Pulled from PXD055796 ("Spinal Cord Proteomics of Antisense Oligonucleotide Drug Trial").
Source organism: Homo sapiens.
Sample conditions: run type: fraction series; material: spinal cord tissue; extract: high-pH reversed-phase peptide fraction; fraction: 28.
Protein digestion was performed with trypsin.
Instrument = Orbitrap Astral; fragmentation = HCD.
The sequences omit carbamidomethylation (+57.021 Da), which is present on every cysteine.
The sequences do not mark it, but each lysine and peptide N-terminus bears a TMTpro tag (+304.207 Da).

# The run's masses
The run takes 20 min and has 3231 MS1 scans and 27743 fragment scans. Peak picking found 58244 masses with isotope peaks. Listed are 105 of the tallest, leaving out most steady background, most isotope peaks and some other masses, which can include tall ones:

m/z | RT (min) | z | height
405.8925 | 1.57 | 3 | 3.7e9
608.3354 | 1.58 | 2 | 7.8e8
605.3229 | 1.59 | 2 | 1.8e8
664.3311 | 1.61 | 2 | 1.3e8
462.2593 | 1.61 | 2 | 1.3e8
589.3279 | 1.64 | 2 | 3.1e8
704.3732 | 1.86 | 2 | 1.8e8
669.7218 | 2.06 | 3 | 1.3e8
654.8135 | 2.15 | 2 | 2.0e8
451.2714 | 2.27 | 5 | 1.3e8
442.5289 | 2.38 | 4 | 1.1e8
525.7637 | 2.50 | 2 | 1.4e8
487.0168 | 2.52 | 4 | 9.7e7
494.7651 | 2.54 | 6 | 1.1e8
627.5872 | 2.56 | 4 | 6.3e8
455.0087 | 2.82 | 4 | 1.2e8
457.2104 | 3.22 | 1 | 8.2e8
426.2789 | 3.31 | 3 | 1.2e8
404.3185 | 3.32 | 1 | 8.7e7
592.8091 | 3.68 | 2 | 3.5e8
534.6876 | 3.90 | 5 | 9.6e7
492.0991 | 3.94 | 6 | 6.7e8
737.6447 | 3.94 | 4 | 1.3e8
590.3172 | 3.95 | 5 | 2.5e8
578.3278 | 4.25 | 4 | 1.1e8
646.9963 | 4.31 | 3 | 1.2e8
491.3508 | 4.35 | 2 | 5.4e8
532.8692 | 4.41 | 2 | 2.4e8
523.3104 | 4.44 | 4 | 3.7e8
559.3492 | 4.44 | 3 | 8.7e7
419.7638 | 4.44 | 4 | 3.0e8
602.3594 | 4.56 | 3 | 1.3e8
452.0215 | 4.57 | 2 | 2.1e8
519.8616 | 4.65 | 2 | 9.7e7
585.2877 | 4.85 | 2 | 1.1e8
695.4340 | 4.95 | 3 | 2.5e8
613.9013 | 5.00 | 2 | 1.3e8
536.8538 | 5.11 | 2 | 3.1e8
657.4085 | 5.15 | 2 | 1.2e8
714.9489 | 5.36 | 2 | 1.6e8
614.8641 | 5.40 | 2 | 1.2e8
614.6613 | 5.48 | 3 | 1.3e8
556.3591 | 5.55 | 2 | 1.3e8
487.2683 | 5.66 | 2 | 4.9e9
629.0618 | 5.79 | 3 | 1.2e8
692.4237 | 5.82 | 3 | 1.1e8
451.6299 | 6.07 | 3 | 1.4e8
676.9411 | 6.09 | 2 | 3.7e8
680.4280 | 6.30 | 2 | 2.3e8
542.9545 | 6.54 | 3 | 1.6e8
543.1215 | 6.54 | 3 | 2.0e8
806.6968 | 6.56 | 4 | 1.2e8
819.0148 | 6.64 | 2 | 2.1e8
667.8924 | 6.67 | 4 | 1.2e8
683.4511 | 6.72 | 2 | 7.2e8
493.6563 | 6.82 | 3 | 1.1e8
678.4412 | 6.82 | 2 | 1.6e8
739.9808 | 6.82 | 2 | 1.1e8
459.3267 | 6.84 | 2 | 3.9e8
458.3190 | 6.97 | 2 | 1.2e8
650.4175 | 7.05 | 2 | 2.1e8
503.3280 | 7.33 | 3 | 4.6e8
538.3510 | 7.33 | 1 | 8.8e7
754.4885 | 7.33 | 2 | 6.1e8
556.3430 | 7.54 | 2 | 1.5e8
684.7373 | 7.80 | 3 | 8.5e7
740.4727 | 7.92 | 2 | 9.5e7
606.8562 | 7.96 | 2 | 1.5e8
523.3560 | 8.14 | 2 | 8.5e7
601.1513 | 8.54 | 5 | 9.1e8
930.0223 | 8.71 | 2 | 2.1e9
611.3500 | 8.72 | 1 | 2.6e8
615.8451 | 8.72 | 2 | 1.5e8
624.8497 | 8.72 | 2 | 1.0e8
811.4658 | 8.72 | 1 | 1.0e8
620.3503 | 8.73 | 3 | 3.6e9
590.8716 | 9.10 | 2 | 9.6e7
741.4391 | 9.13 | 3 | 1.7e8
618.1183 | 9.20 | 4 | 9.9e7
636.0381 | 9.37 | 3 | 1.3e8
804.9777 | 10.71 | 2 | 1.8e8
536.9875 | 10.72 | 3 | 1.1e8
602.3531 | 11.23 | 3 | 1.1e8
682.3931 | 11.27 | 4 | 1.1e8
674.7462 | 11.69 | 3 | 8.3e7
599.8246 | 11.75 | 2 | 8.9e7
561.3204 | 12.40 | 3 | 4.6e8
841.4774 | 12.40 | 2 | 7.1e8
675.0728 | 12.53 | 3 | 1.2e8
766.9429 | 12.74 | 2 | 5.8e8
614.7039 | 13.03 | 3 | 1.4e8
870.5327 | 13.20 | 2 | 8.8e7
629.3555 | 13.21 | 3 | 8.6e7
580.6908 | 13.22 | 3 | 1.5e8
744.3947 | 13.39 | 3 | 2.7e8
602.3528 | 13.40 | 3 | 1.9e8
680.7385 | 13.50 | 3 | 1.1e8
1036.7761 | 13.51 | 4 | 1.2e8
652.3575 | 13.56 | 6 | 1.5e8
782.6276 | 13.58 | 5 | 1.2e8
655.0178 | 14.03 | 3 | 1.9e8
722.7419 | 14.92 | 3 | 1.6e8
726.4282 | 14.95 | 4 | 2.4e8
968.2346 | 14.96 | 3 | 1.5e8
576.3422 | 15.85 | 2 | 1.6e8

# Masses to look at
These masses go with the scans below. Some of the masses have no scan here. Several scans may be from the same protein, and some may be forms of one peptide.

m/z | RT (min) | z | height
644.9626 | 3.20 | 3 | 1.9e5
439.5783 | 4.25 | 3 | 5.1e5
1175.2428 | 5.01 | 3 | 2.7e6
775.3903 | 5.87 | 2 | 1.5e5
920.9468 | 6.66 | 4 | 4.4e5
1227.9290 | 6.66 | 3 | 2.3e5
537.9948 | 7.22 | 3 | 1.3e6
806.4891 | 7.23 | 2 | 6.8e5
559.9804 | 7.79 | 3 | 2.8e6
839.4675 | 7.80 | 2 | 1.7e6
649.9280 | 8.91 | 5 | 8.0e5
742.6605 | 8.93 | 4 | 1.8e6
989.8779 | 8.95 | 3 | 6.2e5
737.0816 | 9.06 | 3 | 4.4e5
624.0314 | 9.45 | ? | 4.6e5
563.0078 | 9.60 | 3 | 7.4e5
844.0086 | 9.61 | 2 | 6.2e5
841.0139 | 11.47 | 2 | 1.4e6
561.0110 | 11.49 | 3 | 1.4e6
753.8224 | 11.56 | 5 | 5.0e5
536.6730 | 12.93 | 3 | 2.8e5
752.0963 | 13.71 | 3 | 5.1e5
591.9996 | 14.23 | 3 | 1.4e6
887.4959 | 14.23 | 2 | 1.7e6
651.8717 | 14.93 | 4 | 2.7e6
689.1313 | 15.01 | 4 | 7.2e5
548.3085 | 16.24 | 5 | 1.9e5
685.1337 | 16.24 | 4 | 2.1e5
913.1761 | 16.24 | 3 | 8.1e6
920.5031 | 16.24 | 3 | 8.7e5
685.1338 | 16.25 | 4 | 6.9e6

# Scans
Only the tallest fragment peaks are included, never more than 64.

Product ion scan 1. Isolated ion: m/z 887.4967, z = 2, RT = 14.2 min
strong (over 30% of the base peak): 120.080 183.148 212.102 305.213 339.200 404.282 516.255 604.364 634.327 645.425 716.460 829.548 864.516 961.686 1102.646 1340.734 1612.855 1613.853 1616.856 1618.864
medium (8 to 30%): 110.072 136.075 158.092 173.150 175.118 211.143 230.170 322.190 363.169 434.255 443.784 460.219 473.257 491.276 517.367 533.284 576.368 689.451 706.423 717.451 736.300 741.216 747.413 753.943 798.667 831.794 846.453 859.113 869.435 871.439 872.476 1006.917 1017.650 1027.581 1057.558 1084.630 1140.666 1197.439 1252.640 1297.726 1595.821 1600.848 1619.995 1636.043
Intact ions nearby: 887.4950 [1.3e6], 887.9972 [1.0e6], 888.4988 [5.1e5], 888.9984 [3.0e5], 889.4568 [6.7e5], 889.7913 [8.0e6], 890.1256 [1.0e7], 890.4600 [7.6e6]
Annotated peaks:
175.118,y1
322.190,y2
533.284,y4
634.327,y5
747.413,y6
1057.558,y8
1340.734,y11
434.255,b1
491.276,b2
604.364,b3
717.451,b4
864.516,b5
1027.581,b6
1140.666,b7
158.092,y1-NH3
516.255,y4-NH3
576.368,a3
689.451,a4
460.219,int TPNF
120.080,immonium F
136.075,immonium Y
305.213,tag ion
Interpretation: EGILFYITPNFR
Estimated confidence: very high
Protein: Sodium- and chloride-dependent GABA transporter 1 (SLC6A1, P30531)

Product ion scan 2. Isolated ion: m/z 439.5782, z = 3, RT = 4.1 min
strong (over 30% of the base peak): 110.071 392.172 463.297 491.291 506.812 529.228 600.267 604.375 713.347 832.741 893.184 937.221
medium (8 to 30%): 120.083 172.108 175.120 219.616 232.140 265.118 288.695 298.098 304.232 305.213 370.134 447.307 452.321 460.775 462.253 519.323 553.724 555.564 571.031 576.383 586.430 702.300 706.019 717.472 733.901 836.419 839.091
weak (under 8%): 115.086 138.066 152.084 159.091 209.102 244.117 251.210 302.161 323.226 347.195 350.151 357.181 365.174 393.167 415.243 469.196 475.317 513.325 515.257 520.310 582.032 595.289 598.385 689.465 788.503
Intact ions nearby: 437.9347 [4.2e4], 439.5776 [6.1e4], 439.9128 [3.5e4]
Annotated peaks:
175.120,y1
232.140,y2
392.172,y3
529.228,y4
265.118,y4(2+)
600.267,y5
713.347,y6
357.181,y6(2+)
491.291,b1
604.375,b2
717.472,b3
788.503,b4
463.297,a1
576.383,a2
689.465,a3
209.102,int AH
298.098,int HC
110.071,immonium H
159.091,immonium W
305.213,tag ion
Interpretation: WLLAHCGR
Estimated confidence: very high
Protein: DNA-dependent protein kinase catalytic subunit (PRKDC, P78527)

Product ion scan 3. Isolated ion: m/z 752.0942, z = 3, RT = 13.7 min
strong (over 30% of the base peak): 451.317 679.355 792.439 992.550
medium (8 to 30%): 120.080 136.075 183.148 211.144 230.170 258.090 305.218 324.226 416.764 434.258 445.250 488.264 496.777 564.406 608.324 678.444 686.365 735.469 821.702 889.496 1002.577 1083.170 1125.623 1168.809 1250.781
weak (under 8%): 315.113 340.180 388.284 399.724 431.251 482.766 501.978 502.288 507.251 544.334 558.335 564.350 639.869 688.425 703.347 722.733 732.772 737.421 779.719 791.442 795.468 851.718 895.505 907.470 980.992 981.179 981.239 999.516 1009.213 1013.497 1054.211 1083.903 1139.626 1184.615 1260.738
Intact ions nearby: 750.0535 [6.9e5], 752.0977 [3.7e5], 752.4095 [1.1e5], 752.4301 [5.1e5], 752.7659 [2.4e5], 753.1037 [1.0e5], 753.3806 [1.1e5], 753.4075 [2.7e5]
Annotated peaks:
451.317,y1
564.406,y2
678.444,y3
735.469,y4
895.505,y5
992.550,y6
496.777,y6(2+)
1139.626,y7
434.258,b1
608.324,b3
679.355,b4
792.439,b5
889.496,b6
1002.577,b7
488.264,y6-NH3(2+)
183.148,int LP-CO
211.144,int LP
258.090,int PC
315.113,int PCG
324.226,int LPL
120.080,immonium F
Interpretation: ESSALPLLFPCGNLK
Estimated confidence: very high
Protein: Uroporphyrinogen-III synthase (Mgu, P10746)

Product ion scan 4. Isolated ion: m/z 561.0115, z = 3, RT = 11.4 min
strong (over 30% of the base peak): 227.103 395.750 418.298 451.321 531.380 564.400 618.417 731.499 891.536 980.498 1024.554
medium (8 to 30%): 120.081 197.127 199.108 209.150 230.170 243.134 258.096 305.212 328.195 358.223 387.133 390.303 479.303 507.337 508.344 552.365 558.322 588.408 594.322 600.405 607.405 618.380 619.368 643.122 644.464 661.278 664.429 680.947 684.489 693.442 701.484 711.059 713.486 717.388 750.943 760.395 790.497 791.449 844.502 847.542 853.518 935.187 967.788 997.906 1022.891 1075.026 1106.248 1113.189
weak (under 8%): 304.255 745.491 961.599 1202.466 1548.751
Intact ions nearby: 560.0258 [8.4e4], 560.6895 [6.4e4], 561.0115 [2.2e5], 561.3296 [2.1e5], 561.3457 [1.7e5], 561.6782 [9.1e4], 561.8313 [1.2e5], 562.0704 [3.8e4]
Annotated peaks:
451.321,y1
564.400,y2
693.442,y3
790.497,y4
395.750,y4(2+)
418.298,b1
531.380,b2
618.417,b3
731.499,b4
891.536,b5
600.405,b3-H2O
713.486,b4-H2O
390.303,a1
199.108,int PE-CO
227.103,int PE
243.134,int EI
387.133,int CPE
305.212,tag ion
Interpretation: ILSLCPEIK
Estimated confidence: very high
Protein: Pyridoxal phosphate homeostasis protein (PLPBP, O94903)

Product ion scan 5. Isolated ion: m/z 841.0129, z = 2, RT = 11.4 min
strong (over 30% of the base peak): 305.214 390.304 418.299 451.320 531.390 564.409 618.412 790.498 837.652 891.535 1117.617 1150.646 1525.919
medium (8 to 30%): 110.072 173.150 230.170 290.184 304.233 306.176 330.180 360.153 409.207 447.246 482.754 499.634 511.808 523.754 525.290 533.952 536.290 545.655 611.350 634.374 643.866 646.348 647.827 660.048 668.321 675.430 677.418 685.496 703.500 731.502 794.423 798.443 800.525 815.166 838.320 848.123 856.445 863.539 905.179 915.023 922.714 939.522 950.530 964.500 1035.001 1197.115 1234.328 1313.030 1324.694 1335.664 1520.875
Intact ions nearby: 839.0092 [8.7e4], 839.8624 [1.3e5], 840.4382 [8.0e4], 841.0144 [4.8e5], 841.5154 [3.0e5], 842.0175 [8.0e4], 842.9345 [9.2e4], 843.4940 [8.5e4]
Same neutral mass as scan 4, at another charge and at about the same time. The peaks in common include scan 4's b1, b2, b3, b4, b5, y1, y2 and y4.
Annotated peaks:
451.320,y1
564.409,y2
790.498,y4
950.530,y5
1150.646,y7
418.299,b1
531.390,b2
618.412,b3
731.502,b4
891.535,b5
1117.617,b7
675.430,y3-H2O
390.304,a1
703.500,a4
863.539,a5
305.214,tag ion
Interpretation: ILSLCPEIK
Estimated confidence: very high
Protein: Pyridoxal phosphate homeostasis protein (PLPBP, O94903)

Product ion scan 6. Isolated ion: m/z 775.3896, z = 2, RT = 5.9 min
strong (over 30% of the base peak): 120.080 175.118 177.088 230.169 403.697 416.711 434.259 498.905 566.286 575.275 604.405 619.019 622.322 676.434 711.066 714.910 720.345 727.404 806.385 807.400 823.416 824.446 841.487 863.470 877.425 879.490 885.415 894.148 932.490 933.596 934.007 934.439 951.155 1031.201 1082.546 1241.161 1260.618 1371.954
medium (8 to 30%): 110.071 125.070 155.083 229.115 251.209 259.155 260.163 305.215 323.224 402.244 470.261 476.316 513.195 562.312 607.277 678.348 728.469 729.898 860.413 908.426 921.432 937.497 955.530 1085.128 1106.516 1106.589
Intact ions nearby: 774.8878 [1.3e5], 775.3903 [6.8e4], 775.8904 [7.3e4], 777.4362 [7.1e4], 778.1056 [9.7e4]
Annotated peaks:
177.088,y2
434.259,b1
562.312,b2
806.385,b4
877.425,b5
934.439,b6
860.413,b5-NH3
305.215,tag ion
Interpretation: EQDEAGPVEISA at M+1
Estimated confidence: moderate
Protein: Hepatic and glial cell adhesion molecule (HEPACAM, Q14CZ8), if the peptide is right

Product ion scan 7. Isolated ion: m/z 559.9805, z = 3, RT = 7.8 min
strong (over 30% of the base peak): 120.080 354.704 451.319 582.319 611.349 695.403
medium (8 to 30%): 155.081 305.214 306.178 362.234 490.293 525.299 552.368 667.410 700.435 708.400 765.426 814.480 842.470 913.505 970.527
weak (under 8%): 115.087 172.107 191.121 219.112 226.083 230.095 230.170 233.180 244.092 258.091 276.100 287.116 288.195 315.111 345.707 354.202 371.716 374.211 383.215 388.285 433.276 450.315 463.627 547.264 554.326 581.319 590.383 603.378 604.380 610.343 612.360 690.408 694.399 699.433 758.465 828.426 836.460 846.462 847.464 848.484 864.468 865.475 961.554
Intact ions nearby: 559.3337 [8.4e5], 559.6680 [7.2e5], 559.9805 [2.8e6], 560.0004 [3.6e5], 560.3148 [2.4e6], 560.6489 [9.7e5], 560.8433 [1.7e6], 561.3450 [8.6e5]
Annotated peaks:
451.319,y1
611.349,y2
306.178,y2(2+)
708.400,y3
354.704,y3(2+)
765.426,y4
383.215,y4(2+)
836.460,y5
362.234,b1
525.299,b2
582.319,b3
695.403,b4
842.470,b5
913.505,b6
970.527,b7
554.326,a3
667.410,a4
814.480,a5
155.081,int GP
219.112,int FA
230.095,int PC-CO
258.091,int PC
315.111,int GPC
120.080,immonium F
305.214,tag ion
Interpretation: GYGLFAGPCK
Estimated confidence: very high
Protein: DNA-dependent protein kinase catalytic subunit (PRKDC, P78527)

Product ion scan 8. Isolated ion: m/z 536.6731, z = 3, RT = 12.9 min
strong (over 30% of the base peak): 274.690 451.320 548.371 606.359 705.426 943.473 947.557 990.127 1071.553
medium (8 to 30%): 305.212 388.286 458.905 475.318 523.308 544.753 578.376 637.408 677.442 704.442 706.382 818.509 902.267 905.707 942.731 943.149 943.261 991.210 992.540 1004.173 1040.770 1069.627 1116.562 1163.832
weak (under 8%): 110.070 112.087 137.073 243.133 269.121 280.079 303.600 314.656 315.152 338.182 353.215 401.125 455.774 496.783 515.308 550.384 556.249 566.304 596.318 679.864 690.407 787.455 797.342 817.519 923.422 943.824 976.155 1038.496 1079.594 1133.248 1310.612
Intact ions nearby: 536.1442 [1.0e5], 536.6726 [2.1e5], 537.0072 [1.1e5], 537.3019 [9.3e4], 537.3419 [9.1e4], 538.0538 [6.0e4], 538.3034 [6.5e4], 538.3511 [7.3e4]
Annotated peaks:
451.320,y1
548.371,y2
274.690,y2(2+)
475.318,b2
606.359,b3
705.426,b4
818.509,b5
947.557,b6
243.133,int LE
305.212,tag ion
Interpretation: GLMVLELPK
Estimated confidence: very high
Protein: Nuclear pore complex protein Nup88 (NUP88, Q99567)

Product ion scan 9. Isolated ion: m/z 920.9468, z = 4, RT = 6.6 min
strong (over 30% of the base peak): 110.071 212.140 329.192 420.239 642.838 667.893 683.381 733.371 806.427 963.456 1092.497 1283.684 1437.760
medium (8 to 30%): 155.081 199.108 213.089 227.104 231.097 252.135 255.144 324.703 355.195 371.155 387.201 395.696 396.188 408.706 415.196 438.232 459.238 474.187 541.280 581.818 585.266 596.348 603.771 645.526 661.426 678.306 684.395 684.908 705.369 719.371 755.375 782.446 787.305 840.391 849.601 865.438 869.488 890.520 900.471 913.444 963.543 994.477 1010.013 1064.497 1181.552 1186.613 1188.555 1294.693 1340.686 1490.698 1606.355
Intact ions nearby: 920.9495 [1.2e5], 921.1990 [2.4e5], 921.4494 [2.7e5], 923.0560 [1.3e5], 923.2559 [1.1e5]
Annotated peaks:
329.192,y3
596.348,y6
683.381,y7
782.446,y8
869.488,y9
1186.613,y12
1283.684,y13
1340.686,y14
1437.760,y15
719.371,y15(2+)
913.444,y19(2+)
420.239,b1
733.371,b4
963.456,b6
1092.497,b7
1490.698,b26-NH3(2+)
705.369,a4
1064.497,a7
252.135,int PGP
355.195,int VSPA
415.196,int PPGY
Interpretation: DSPETEEN[Deamidated]PAPEPRSATEPGPPGYSVSPAVPGR at M+1
Estimated confidence: moderate
Runners-up: DSPETEENPAPEPRSATEPGPPGYSVSPAVPGR at M+2 (very low)
Protein: Hepatic and glial cell adhesion molecule (HEPACAM, Q14CZ8)

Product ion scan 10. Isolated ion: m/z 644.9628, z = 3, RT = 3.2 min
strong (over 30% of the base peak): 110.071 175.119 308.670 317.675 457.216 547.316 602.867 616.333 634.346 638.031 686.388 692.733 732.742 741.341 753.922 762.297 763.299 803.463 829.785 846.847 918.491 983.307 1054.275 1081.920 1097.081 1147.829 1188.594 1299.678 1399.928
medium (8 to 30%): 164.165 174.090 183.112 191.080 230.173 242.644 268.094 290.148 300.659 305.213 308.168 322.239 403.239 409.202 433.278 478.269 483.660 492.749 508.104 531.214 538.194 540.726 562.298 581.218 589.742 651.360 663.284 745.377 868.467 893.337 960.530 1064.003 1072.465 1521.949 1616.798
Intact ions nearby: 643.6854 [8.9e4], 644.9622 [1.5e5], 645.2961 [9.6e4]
Annotated peaks:
175.119,y1
290.148,y2
762.297,y6
893.337,y7
433.278,b1
547.316,b2
634.346,b3
616.333,b3-H2O
305.213,tag ion
763.299,y6 M+1
Interpretation: QNSLEYMDQNDDR at M+1
Estimated confidence: high
Protein: Hepatic and glial cell adhesion molecule (HEPACAM, Q14CZ8)

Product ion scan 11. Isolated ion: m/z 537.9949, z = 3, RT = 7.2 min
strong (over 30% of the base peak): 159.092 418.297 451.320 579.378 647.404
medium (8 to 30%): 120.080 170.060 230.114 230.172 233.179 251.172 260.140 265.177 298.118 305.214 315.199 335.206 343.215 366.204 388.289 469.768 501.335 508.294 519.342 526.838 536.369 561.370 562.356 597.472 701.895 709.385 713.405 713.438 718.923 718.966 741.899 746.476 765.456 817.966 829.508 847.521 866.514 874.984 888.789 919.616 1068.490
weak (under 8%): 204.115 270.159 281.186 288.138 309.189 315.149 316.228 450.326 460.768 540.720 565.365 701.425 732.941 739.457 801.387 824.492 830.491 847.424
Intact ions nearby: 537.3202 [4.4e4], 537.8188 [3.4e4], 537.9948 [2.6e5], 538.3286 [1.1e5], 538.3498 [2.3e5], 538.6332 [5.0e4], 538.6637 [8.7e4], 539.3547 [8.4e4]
Annotated peaks:
451.320,y1
579.378,y2
765.456,y3
418.297,b1
519.342,b2
647.404,b3
746.476,b4
847.521,b5
561.370,y2-H2O
562.356,y2-NH3
501.335,b2-H2O
829.508,b5-H2O
830.491,b5-NH3
230.114,int TQ
159.092,immonium W
305.214,tag ion
Interpretation: ITQVTWQK
Estimated confidence: very high
Protein: Nectin-1 (NECTIN1, Q15223)

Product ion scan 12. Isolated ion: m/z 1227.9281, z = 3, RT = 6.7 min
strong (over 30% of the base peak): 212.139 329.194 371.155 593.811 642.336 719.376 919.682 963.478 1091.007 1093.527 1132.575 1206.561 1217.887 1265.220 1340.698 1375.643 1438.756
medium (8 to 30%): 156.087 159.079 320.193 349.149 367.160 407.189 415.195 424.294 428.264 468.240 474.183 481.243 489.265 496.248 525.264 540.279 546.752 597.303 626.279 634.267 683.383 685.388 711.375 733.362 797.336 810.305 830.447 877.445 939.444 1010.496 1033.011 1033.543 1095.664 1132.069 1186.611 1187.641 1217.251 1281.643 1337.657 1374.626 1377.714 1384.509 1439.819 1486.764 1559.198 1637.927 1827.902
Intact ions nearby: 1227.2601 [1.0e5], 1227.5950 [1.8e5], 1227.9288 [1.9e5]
Annotated peaks:
329.194,y3
428.264,y4
683.383,y7
1186.611,y12
593.811,y12(2+)
642.336,y13(2+)
1340.698,y14
719.376,y15(2+)
733.362,b4
963.478,b6
1206.561,b8
1374.626,b10
489.265,b2-H2O
407.189,int GYSV
415.195,int PPGY
474.183,int TEEN
Interpretation: DSPETEENPAPEPRSATEPGPPGYSVSPAVPGR at M+3
Estimated confidence: low
Runners-up: DSPETEEN[Deamidated]PAPEPRSATEPGPPGYSVSPAVPGR at M+2 (low)
Protein: Hepatic and glial cell adhesion molecule (HEPACAM, Q14CZ8)

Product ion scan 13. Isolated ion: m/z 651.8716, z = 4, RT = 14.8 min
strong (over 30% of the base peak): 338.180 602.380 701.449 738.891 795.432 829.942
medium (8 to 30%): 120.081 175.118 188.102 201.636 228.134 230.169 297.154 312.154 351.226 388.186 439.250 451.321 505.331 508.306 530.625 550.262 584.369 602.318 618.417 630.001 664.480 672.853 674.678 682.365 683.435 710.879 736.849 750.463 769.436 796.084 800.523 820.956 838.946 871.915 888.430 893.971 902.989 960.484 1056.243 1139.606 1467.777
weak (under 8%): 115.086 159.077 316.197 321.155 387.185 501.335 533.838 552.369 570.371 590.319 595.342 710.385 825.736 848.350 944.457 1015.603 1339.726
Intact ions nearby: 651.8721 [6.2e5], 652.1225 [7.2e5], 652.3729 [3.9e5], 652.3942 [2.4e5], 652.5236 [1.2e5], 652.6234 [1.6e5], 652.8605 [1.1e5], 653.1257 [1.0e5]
Annotated peaks:
175.118,y1
338.180,y2
550.262,y4
595.342,y10(2+)
710.385,y12(2+)
738.891,y13(2+)
795.432,y14(2+)
530.625,y14(3+)
838.946,y15(2+)
902.989,y16(2+)
602.318,y16(3+)
501.335,b2
602.380,b3
701.449,b4
800.523,b5
1015.603,b7
321.155,y2-NH3
960.484,y8-NH3
829.942,y15-H2O(2+)
893.971,y16-H2O(2+)
584.369,b3-H2O
683.435,b4-H2O
159.077,int GT
228.134,int VQ
387.185,int GTEV
Interpretation: PVTVVQSIGTEVIGTLRPDYR
Estimated confidence: very high
Protein: Hepatic and glial cell adhesion molecule (HEPACAM, Q14CZ8)

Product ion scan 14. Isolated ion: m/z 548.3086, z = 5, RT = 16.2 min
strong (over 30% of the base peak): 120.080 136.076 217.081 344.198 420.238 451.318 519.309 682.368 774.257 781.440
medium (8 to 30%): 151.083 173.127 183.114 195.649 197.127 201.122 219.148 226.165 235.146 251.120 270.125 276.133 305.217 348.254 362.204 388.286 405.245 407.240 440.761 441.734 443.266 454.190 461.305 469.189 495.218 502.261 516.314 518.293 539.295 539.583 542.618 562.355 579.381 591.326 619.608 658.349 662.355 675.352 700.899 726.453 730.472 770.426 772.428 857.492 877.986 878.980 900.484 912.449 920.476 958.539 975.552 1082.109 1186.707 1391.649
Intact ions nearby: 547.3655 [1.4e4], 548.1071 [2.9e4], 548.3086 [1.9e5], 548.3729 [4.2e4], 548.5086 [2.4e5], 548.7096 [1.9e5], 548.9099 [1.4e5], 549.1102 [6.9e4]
Annotated peaks:
451.318,y1
226.165,y1(2+)
579.381,y2
726.453,y3
857.492,y4
958.539,y5
700.899,y9(2+)
878.980,y12(2+)
420.238,b1
519.309,b2
682.368,b3
781.440,b4
562.355,y2-NH3
173.127,int VT-CO
183.114,int VT-H2O
197.127,int PV
201.122,int VT
217.081,int TD
276.133,int FQ
344.198,int PVF
443.266,int PVFV
675.352,int PVFVTM
120.080,immonium F
136.076,immonium Y
305.217,tag ion
Interpretation: DVYVVTDQIPVFVTMFQK
Estimated confidence: very high
Protein: Transmembrane glycoprotein NMB (GPNMB, Q14956)

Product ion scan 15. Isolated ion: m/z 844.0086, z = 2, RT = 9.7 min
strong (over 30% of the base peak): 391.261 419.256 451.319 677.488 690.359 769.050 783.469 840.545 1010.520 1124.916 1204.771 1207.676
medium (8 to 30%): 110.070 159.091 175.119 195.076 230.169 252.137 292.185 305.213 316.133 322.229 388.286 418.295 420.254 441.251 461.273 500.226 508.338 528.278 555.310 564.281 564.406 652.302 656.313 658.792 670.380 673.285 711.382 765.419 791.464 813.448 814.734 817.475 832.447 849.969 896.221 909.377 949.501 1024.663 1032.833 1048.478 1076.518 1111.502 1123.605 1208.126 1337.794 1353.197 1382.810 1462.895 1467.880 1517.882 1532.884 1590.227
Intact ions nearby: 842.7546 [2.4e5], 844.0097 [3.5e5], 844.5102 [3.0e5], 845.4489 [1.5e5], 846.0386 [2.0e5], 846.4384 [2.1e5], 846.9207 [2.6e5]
Annotated peaks:
451.319,y1
564.406,y2
677.488,y3
840.545,y4
1024.663,y6
419.256,b1
1010.520,b6
1123.605,b7
670.380,b4-CH4SO
783.469,b5-CH4SO
391.261,a1
316.133,int PM[Oxidation]A
461.273,int ALYI
305.213,tag ion
Interpretation: NPM[Oxidation]ALYILK
Estimated confidence: very high
Protein: Hepatic and glial cell adhesion molecule (HEPACAM, Q14CZ8)

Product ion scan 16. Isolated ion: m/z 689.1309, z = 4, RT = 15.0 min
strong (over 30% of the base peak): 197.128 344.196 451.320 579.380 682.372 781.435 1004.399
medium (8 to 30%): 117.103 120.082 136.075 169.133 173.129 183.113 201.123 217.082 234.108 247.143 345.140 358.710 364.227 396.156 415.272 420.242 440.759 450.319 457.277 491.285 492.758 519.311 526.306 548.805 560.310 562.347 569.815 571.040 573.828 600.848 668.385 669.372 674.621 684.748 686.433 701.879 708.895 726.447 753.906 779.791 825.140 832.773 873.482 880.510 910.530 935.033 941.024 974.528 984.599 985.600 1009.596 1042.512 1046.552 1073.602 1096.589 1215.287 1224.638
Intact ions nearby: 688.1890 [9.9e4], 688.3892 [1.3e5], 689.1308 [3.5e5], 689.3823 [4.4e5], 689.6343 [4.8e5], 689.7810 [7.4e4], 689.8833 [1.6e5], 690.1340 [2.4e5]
Relative to scan 14, the neutral mass is about 15.99 Da heavier. Recurring here: that scan's b1, b2, b3, b4, y1, y2 and y3. Shifted by that mass, divided by the ion's charge: scan 14's y4 to 873.482, y5 to 974.528, y9(2+) to 708.895.
Annotated peaks:
451.320,y1
579.380,y2
726.447,y3
873.482,y4
974.528,y5
1073.602,y6
708.895,y9(2+)
420.242,b1
519.311,b2
682.372,b3
781.435,b4
880.510,b5
1096.589,b7
1224.638,b8
562.347,y2-NH3
910.530,y5-CH4SO
1009.596,y6-CH4SO
169.133,int PV-CO
173.129,int VT-CO
183.113,int VT-H2O
197.128,int PV
201.123,int VT
217.082,int TD
247.143,int VF
344.196,int PVF
345.140,int TDQ
396.156,int TM[Oxidation]F
457.277,int IPVF
120.082,immonium F
136.075,immonium Y
Interpretation: DVYVVTDQIPVFVTM[Oxidation]FQK
Estimated confidence: very high
Protein: Transmembrane glycoprotein NMB (GPNMB, Q14956)

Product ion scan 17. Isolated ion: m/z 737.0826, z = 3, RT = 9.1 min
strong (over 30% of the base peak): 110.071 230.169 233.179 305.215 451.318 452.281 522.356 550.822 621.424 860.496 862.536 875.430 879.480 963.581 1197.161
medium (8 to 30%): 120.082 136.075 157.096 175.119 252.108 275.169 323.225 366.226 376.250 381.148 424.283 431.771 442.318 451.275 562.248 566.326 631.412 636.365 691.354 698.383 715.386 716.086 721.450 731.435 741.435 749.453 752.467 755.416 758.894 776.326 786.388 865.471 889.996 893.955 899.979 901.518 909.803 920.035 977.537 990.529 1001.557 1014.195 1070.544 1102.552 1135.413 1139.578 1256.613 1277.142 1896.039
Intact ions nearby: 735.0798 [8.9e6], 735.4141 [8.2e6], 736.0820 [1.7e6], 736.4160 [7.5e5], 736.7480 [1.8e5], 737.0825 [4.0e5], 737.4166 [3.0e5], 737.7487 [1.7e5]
Annotated peaks:
451.318,y1
522.356,y2
621.424,y3
752.467,y4
879.480,y13(2+)
452.281,b1
636.365,b3
749.453,b4
862.536,b5
963.581,b6
550.822,b7(2+)
977.537,y6-H2O
731.435,b4-H2O
786.388,b11-NH3(2+)
424.283,a1
721.450,a4
252.108,int HN
381.148,int HNE
110.071,immonium H
120.082,immonium F
305.215,tag ion
Interpretation: FPSLLTHNENMVAK
Estimated confidence: very high
Protein: Large ribosomal subunit protein uL1 (RPL10A, P62906)

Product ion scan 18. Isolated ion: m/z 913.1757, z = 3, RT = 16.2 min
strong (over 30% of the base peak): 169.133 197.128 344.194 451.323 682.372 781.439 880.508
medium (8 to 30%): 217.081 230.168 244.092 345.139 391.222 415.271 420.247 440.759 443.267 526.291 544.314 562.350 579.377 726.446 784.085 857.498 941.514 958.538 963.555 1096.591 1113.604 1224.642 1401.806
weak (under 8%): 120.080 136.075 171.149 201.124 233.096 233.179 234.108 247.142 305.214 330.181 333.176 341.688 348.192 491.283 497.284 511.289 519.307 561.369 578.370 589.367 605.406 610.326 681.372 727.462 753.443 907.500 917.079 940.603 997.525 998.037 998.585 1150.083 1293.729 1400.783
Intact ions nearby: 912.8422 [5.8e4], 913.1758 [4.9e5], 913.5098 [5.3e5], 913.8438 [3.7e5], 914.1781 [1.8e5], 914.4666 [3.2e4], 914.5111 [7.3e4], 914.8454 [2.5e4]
The same neutral mass as scan 14, at another charge and at about the same time. The peaks in common include that scan's b2, b3, b4, y1, y2, y3, y4 and y5.
Annotated peaks:
451.323,y1
579.377,y2
726.446,y3
857.498,y4
958.538,y5
1400.783,y9
420.247,b1
519.307,b2
682.372,b3
781.439,b4
880.508,b5
1096.591,b7
1224.642,b8
561.369,y2-H2O
562.350,y2-NH3
941.514,y5-NH3
963.555,b6-H2O
753.443,a4
907.500,parent-NH3(3+)
169.133,int PV-CO
197.128,int PV
201.124,int VT
217.081,int TD
233.096,int TM
244.092,int DQ
247.142,int VF
330.181,int FVT-H2O
344.194,int PVF
345.139,int TDQ
348.192,int FVT
443.267,int PVFV
544.314,int PVFVT
120.080,immonium F
136.075,immonium Y
305.214,tag ion
Interpretation: DVYVVTDQIPVFVTMFQK
Estimated confidence: very high
Protein: Transmembrane glycoprotein NMB (GPNMB, Q14956)

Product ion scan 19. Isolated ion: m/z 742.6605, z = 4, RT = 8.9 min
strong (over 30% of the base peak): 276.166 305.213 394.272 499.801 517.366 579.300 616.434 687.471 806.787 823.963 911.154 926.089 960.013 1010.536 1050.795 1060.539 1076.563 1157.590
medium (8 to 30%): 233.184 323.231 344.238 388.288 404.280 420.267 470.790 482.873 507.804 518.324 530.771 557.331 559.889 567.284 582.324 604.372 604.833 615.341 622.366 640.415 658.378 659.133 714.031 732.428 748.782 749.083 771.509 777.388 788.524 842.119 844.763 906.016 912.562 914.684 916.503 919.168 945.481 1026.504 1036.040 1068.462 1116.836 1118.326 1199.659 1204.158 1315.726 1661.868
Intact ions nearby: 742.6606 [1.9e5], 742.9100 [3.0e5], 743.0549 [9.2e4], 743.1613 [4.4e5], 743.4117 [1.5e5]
Annotated peaks:
276.166,y2
777.388,y6
1060.539,y9
530.771,y9(2+)
1157.590,y10
579.300,y10(2+)
823.963,y12(2+)
916.503,y14(2+)
960.013,y15(2+)
1010.536,y16(2+)
404.280,b1
517.366,b2
616.434,b3
687.471,b4
788.524,b5
906.016,b12(2+)
945.481,y8-H2O
604.372,int NGK
305.213,tag ion
Interpretation: VLVATCTSANGKPPSVVSWETR
Estimated confidence: very high
Protein: Nectin-1 (NECTIN1, Q15223)

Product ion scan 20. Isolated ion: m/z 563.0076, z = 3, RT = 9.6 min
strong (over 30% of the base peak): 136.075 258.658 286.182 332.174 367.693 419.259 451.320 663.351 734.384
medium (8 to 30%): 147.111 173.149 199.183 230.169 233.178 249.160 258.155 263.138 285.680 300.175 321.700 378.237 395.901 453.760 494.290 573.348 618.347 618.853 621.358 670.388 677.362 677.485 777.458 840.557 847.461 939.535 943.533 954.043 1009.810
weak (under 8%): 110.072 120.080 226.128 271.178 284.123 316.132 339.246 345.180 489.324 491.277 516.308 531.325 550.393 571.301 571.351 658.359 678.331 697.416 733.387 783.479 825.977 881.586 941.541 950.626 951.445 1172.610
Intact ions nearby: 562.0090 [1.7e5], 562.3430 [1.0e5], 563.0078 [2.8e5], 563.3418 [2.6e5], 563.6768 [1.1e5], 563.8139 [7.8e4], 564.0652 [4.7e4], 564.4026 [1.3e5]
Same neutral mass as scan 15, at another charge and at about the same time. Recurring here: that scan's b1, y1, y3 and y4.
Annotated peaks:
451.320,y1
677.485,y3
339.246,y3(2+)
840.557,y4
419.259,b1
516.308,b2
663.351,b3
734.384,b4
847.461,b5
670.388,b4-CH4SO
316.132,int PM[Oxidation]A
136.075,immonium Y
Interpretation: NPM[Oxidation]ALYILK
Estimated confidence: very high
Protein: Hepatic and glial cell adhesion molecule (HEPACAM, Q14CZ8)

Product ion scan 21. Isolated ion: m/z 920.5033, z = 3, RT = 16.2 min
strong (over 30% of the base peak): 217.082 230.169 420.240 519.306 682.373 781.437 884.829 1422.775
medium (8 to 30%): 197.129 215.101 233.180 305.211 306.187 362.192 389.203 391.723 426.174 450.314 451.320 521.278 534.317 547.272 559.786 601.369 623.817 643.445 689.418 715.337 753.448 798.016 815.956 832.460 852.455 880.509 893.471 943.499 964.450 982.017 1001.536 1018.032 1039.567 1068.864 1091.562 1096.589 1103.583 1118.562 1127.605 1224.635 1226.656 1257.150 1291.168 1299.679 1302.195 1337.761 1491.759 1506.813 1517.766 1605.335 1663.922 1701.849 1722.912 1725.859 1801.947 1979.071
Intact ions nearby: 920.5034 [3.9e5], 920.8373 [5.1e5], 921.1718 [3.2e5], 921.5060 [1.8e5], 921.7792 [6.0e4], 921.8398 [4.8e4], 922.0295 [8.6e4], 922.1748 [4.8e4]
Annotated peaks: nothing assigned
Interpretation: not identified

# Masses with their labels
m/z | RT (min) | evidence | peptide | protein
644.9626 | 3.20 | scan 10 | QNSLEYMDQNDDR at M+1 | HEPACAM
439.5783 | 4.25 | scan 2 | WLLAHCGR | PRKDC
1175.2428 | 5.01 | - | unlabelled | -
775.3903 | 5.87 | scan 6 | EQDEAGPVEISA at M+1 (uncertain) | HEPACAM, if the peptide is right
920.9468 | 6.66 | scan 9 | DSPETEEN[Deamidated]PAPEPRSATEPGPPGYSVSPAVPGR at M+1 (uncertain) | HEPACAM
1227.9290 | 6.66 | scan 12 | DSPETEENPAPEPRSATEPGPPGYSVSPAVPGR at M+3 (uncertain) | HEPACAM
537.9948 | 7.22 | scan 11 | ITQVTWQK | NECTIN1
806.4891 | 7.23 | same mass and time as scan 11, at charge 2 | ITQVTWQK | NECTIN1
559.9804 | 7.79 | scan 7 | GYGLFAGPCK | PRKDC
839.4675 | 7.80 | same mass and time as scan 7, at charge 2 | GYGLFAGPCK | PRKDC
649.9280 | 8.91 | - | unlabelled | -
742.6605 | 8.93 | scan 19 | VLVATCTSANGKPPSVVSWETR | NECTIN1
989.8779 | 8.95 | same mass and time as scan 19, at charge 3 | VLVATCTSANGKPPSVVSWETR | NECTIN1
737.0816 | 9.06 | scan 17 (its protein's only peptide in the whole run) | FPSLLTHNENMVAK | RPL10A (rests on one peptide)
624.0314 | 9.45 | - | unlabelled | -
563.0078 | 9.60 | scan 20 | NPM[Oxidation]ALYILK | HEPACAM
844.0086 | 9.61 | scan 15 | NPM[Oxidation]ALYILK | HEPACAM
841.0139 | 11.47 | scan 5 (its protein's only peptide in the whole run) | ILSLCPEIK | PLPBP (rests on one peptide)
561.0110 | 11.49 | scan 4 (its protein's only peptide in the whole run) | ILSLCPEIK | PLPBP (rests on one peptide)
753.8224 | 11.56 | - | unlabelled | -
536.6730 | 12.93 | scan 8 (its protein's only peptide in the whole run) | GLMVLELPK | NUP88 (rests on one peptide)
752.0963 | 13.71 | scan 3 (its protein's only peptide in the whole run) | ESSALPLLFPCGNLK | Mgu (rests on one peptide)
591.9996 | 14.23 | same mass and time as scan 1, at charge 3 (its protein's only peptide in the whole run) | EGILFYITPNFR | SLC6A1 (rests on one peptide)
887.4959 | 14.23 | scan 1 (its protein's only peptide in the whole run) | EGILFYITPNFR | SLC6A1 (rests on one peptide)
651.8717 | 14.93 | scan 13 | PVTVVQSIGTEVIGTLRPDYR | HEPACAM
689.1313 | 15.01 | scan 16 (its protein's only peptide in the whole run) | DVYVVTDQIPVFVTM[Oxidation]FQK | GPNMB (rests on one peptide)
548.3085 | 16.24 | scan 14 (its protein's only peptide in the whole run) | DVYVVTDQIPVFVTMFQK | GPNMB (rests on one peptide)
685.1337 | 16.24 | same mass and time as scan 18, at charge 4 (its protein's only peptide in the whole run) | DVYVVTDQIPVFVTMFQK | GPNMB (rests on one peptide)
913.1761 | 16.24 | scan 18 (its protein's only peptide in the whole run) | DVYVVTDQIPVFVTMFQK | GPNMB (rests on one peptide)
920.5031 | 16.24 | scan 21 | unlabelled | -
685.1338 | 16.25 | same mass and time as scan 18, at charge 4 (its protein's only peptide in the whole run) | DVYVVTDQIPVFVTMFQK | GPNMB (rests on one peptide)

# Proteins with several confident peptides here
- Scans 2 and 7: 2 peptides of DNA-dependent protein kinase catalytic subunit (PRKDC, P78527). These scans cover residues 365-374 and 1171-1178 of its 4128 residues.
- Scans 9, 10, 12, 13, 15 and 20: 4 peptides of Hepatic and glial cell adhesion molecule (HEPACAM, Q14CZ8). These scans cover residues 76-96, 276-288, 306-314 and 317-349 of its 416 residues. Scan 6 may belong here too.
- Scans 11 and 19: 2 peptides of Nectin-1 (NECTIN1, Q15223). These scans cover residues 62-69 and 167-188 of its 517 residues.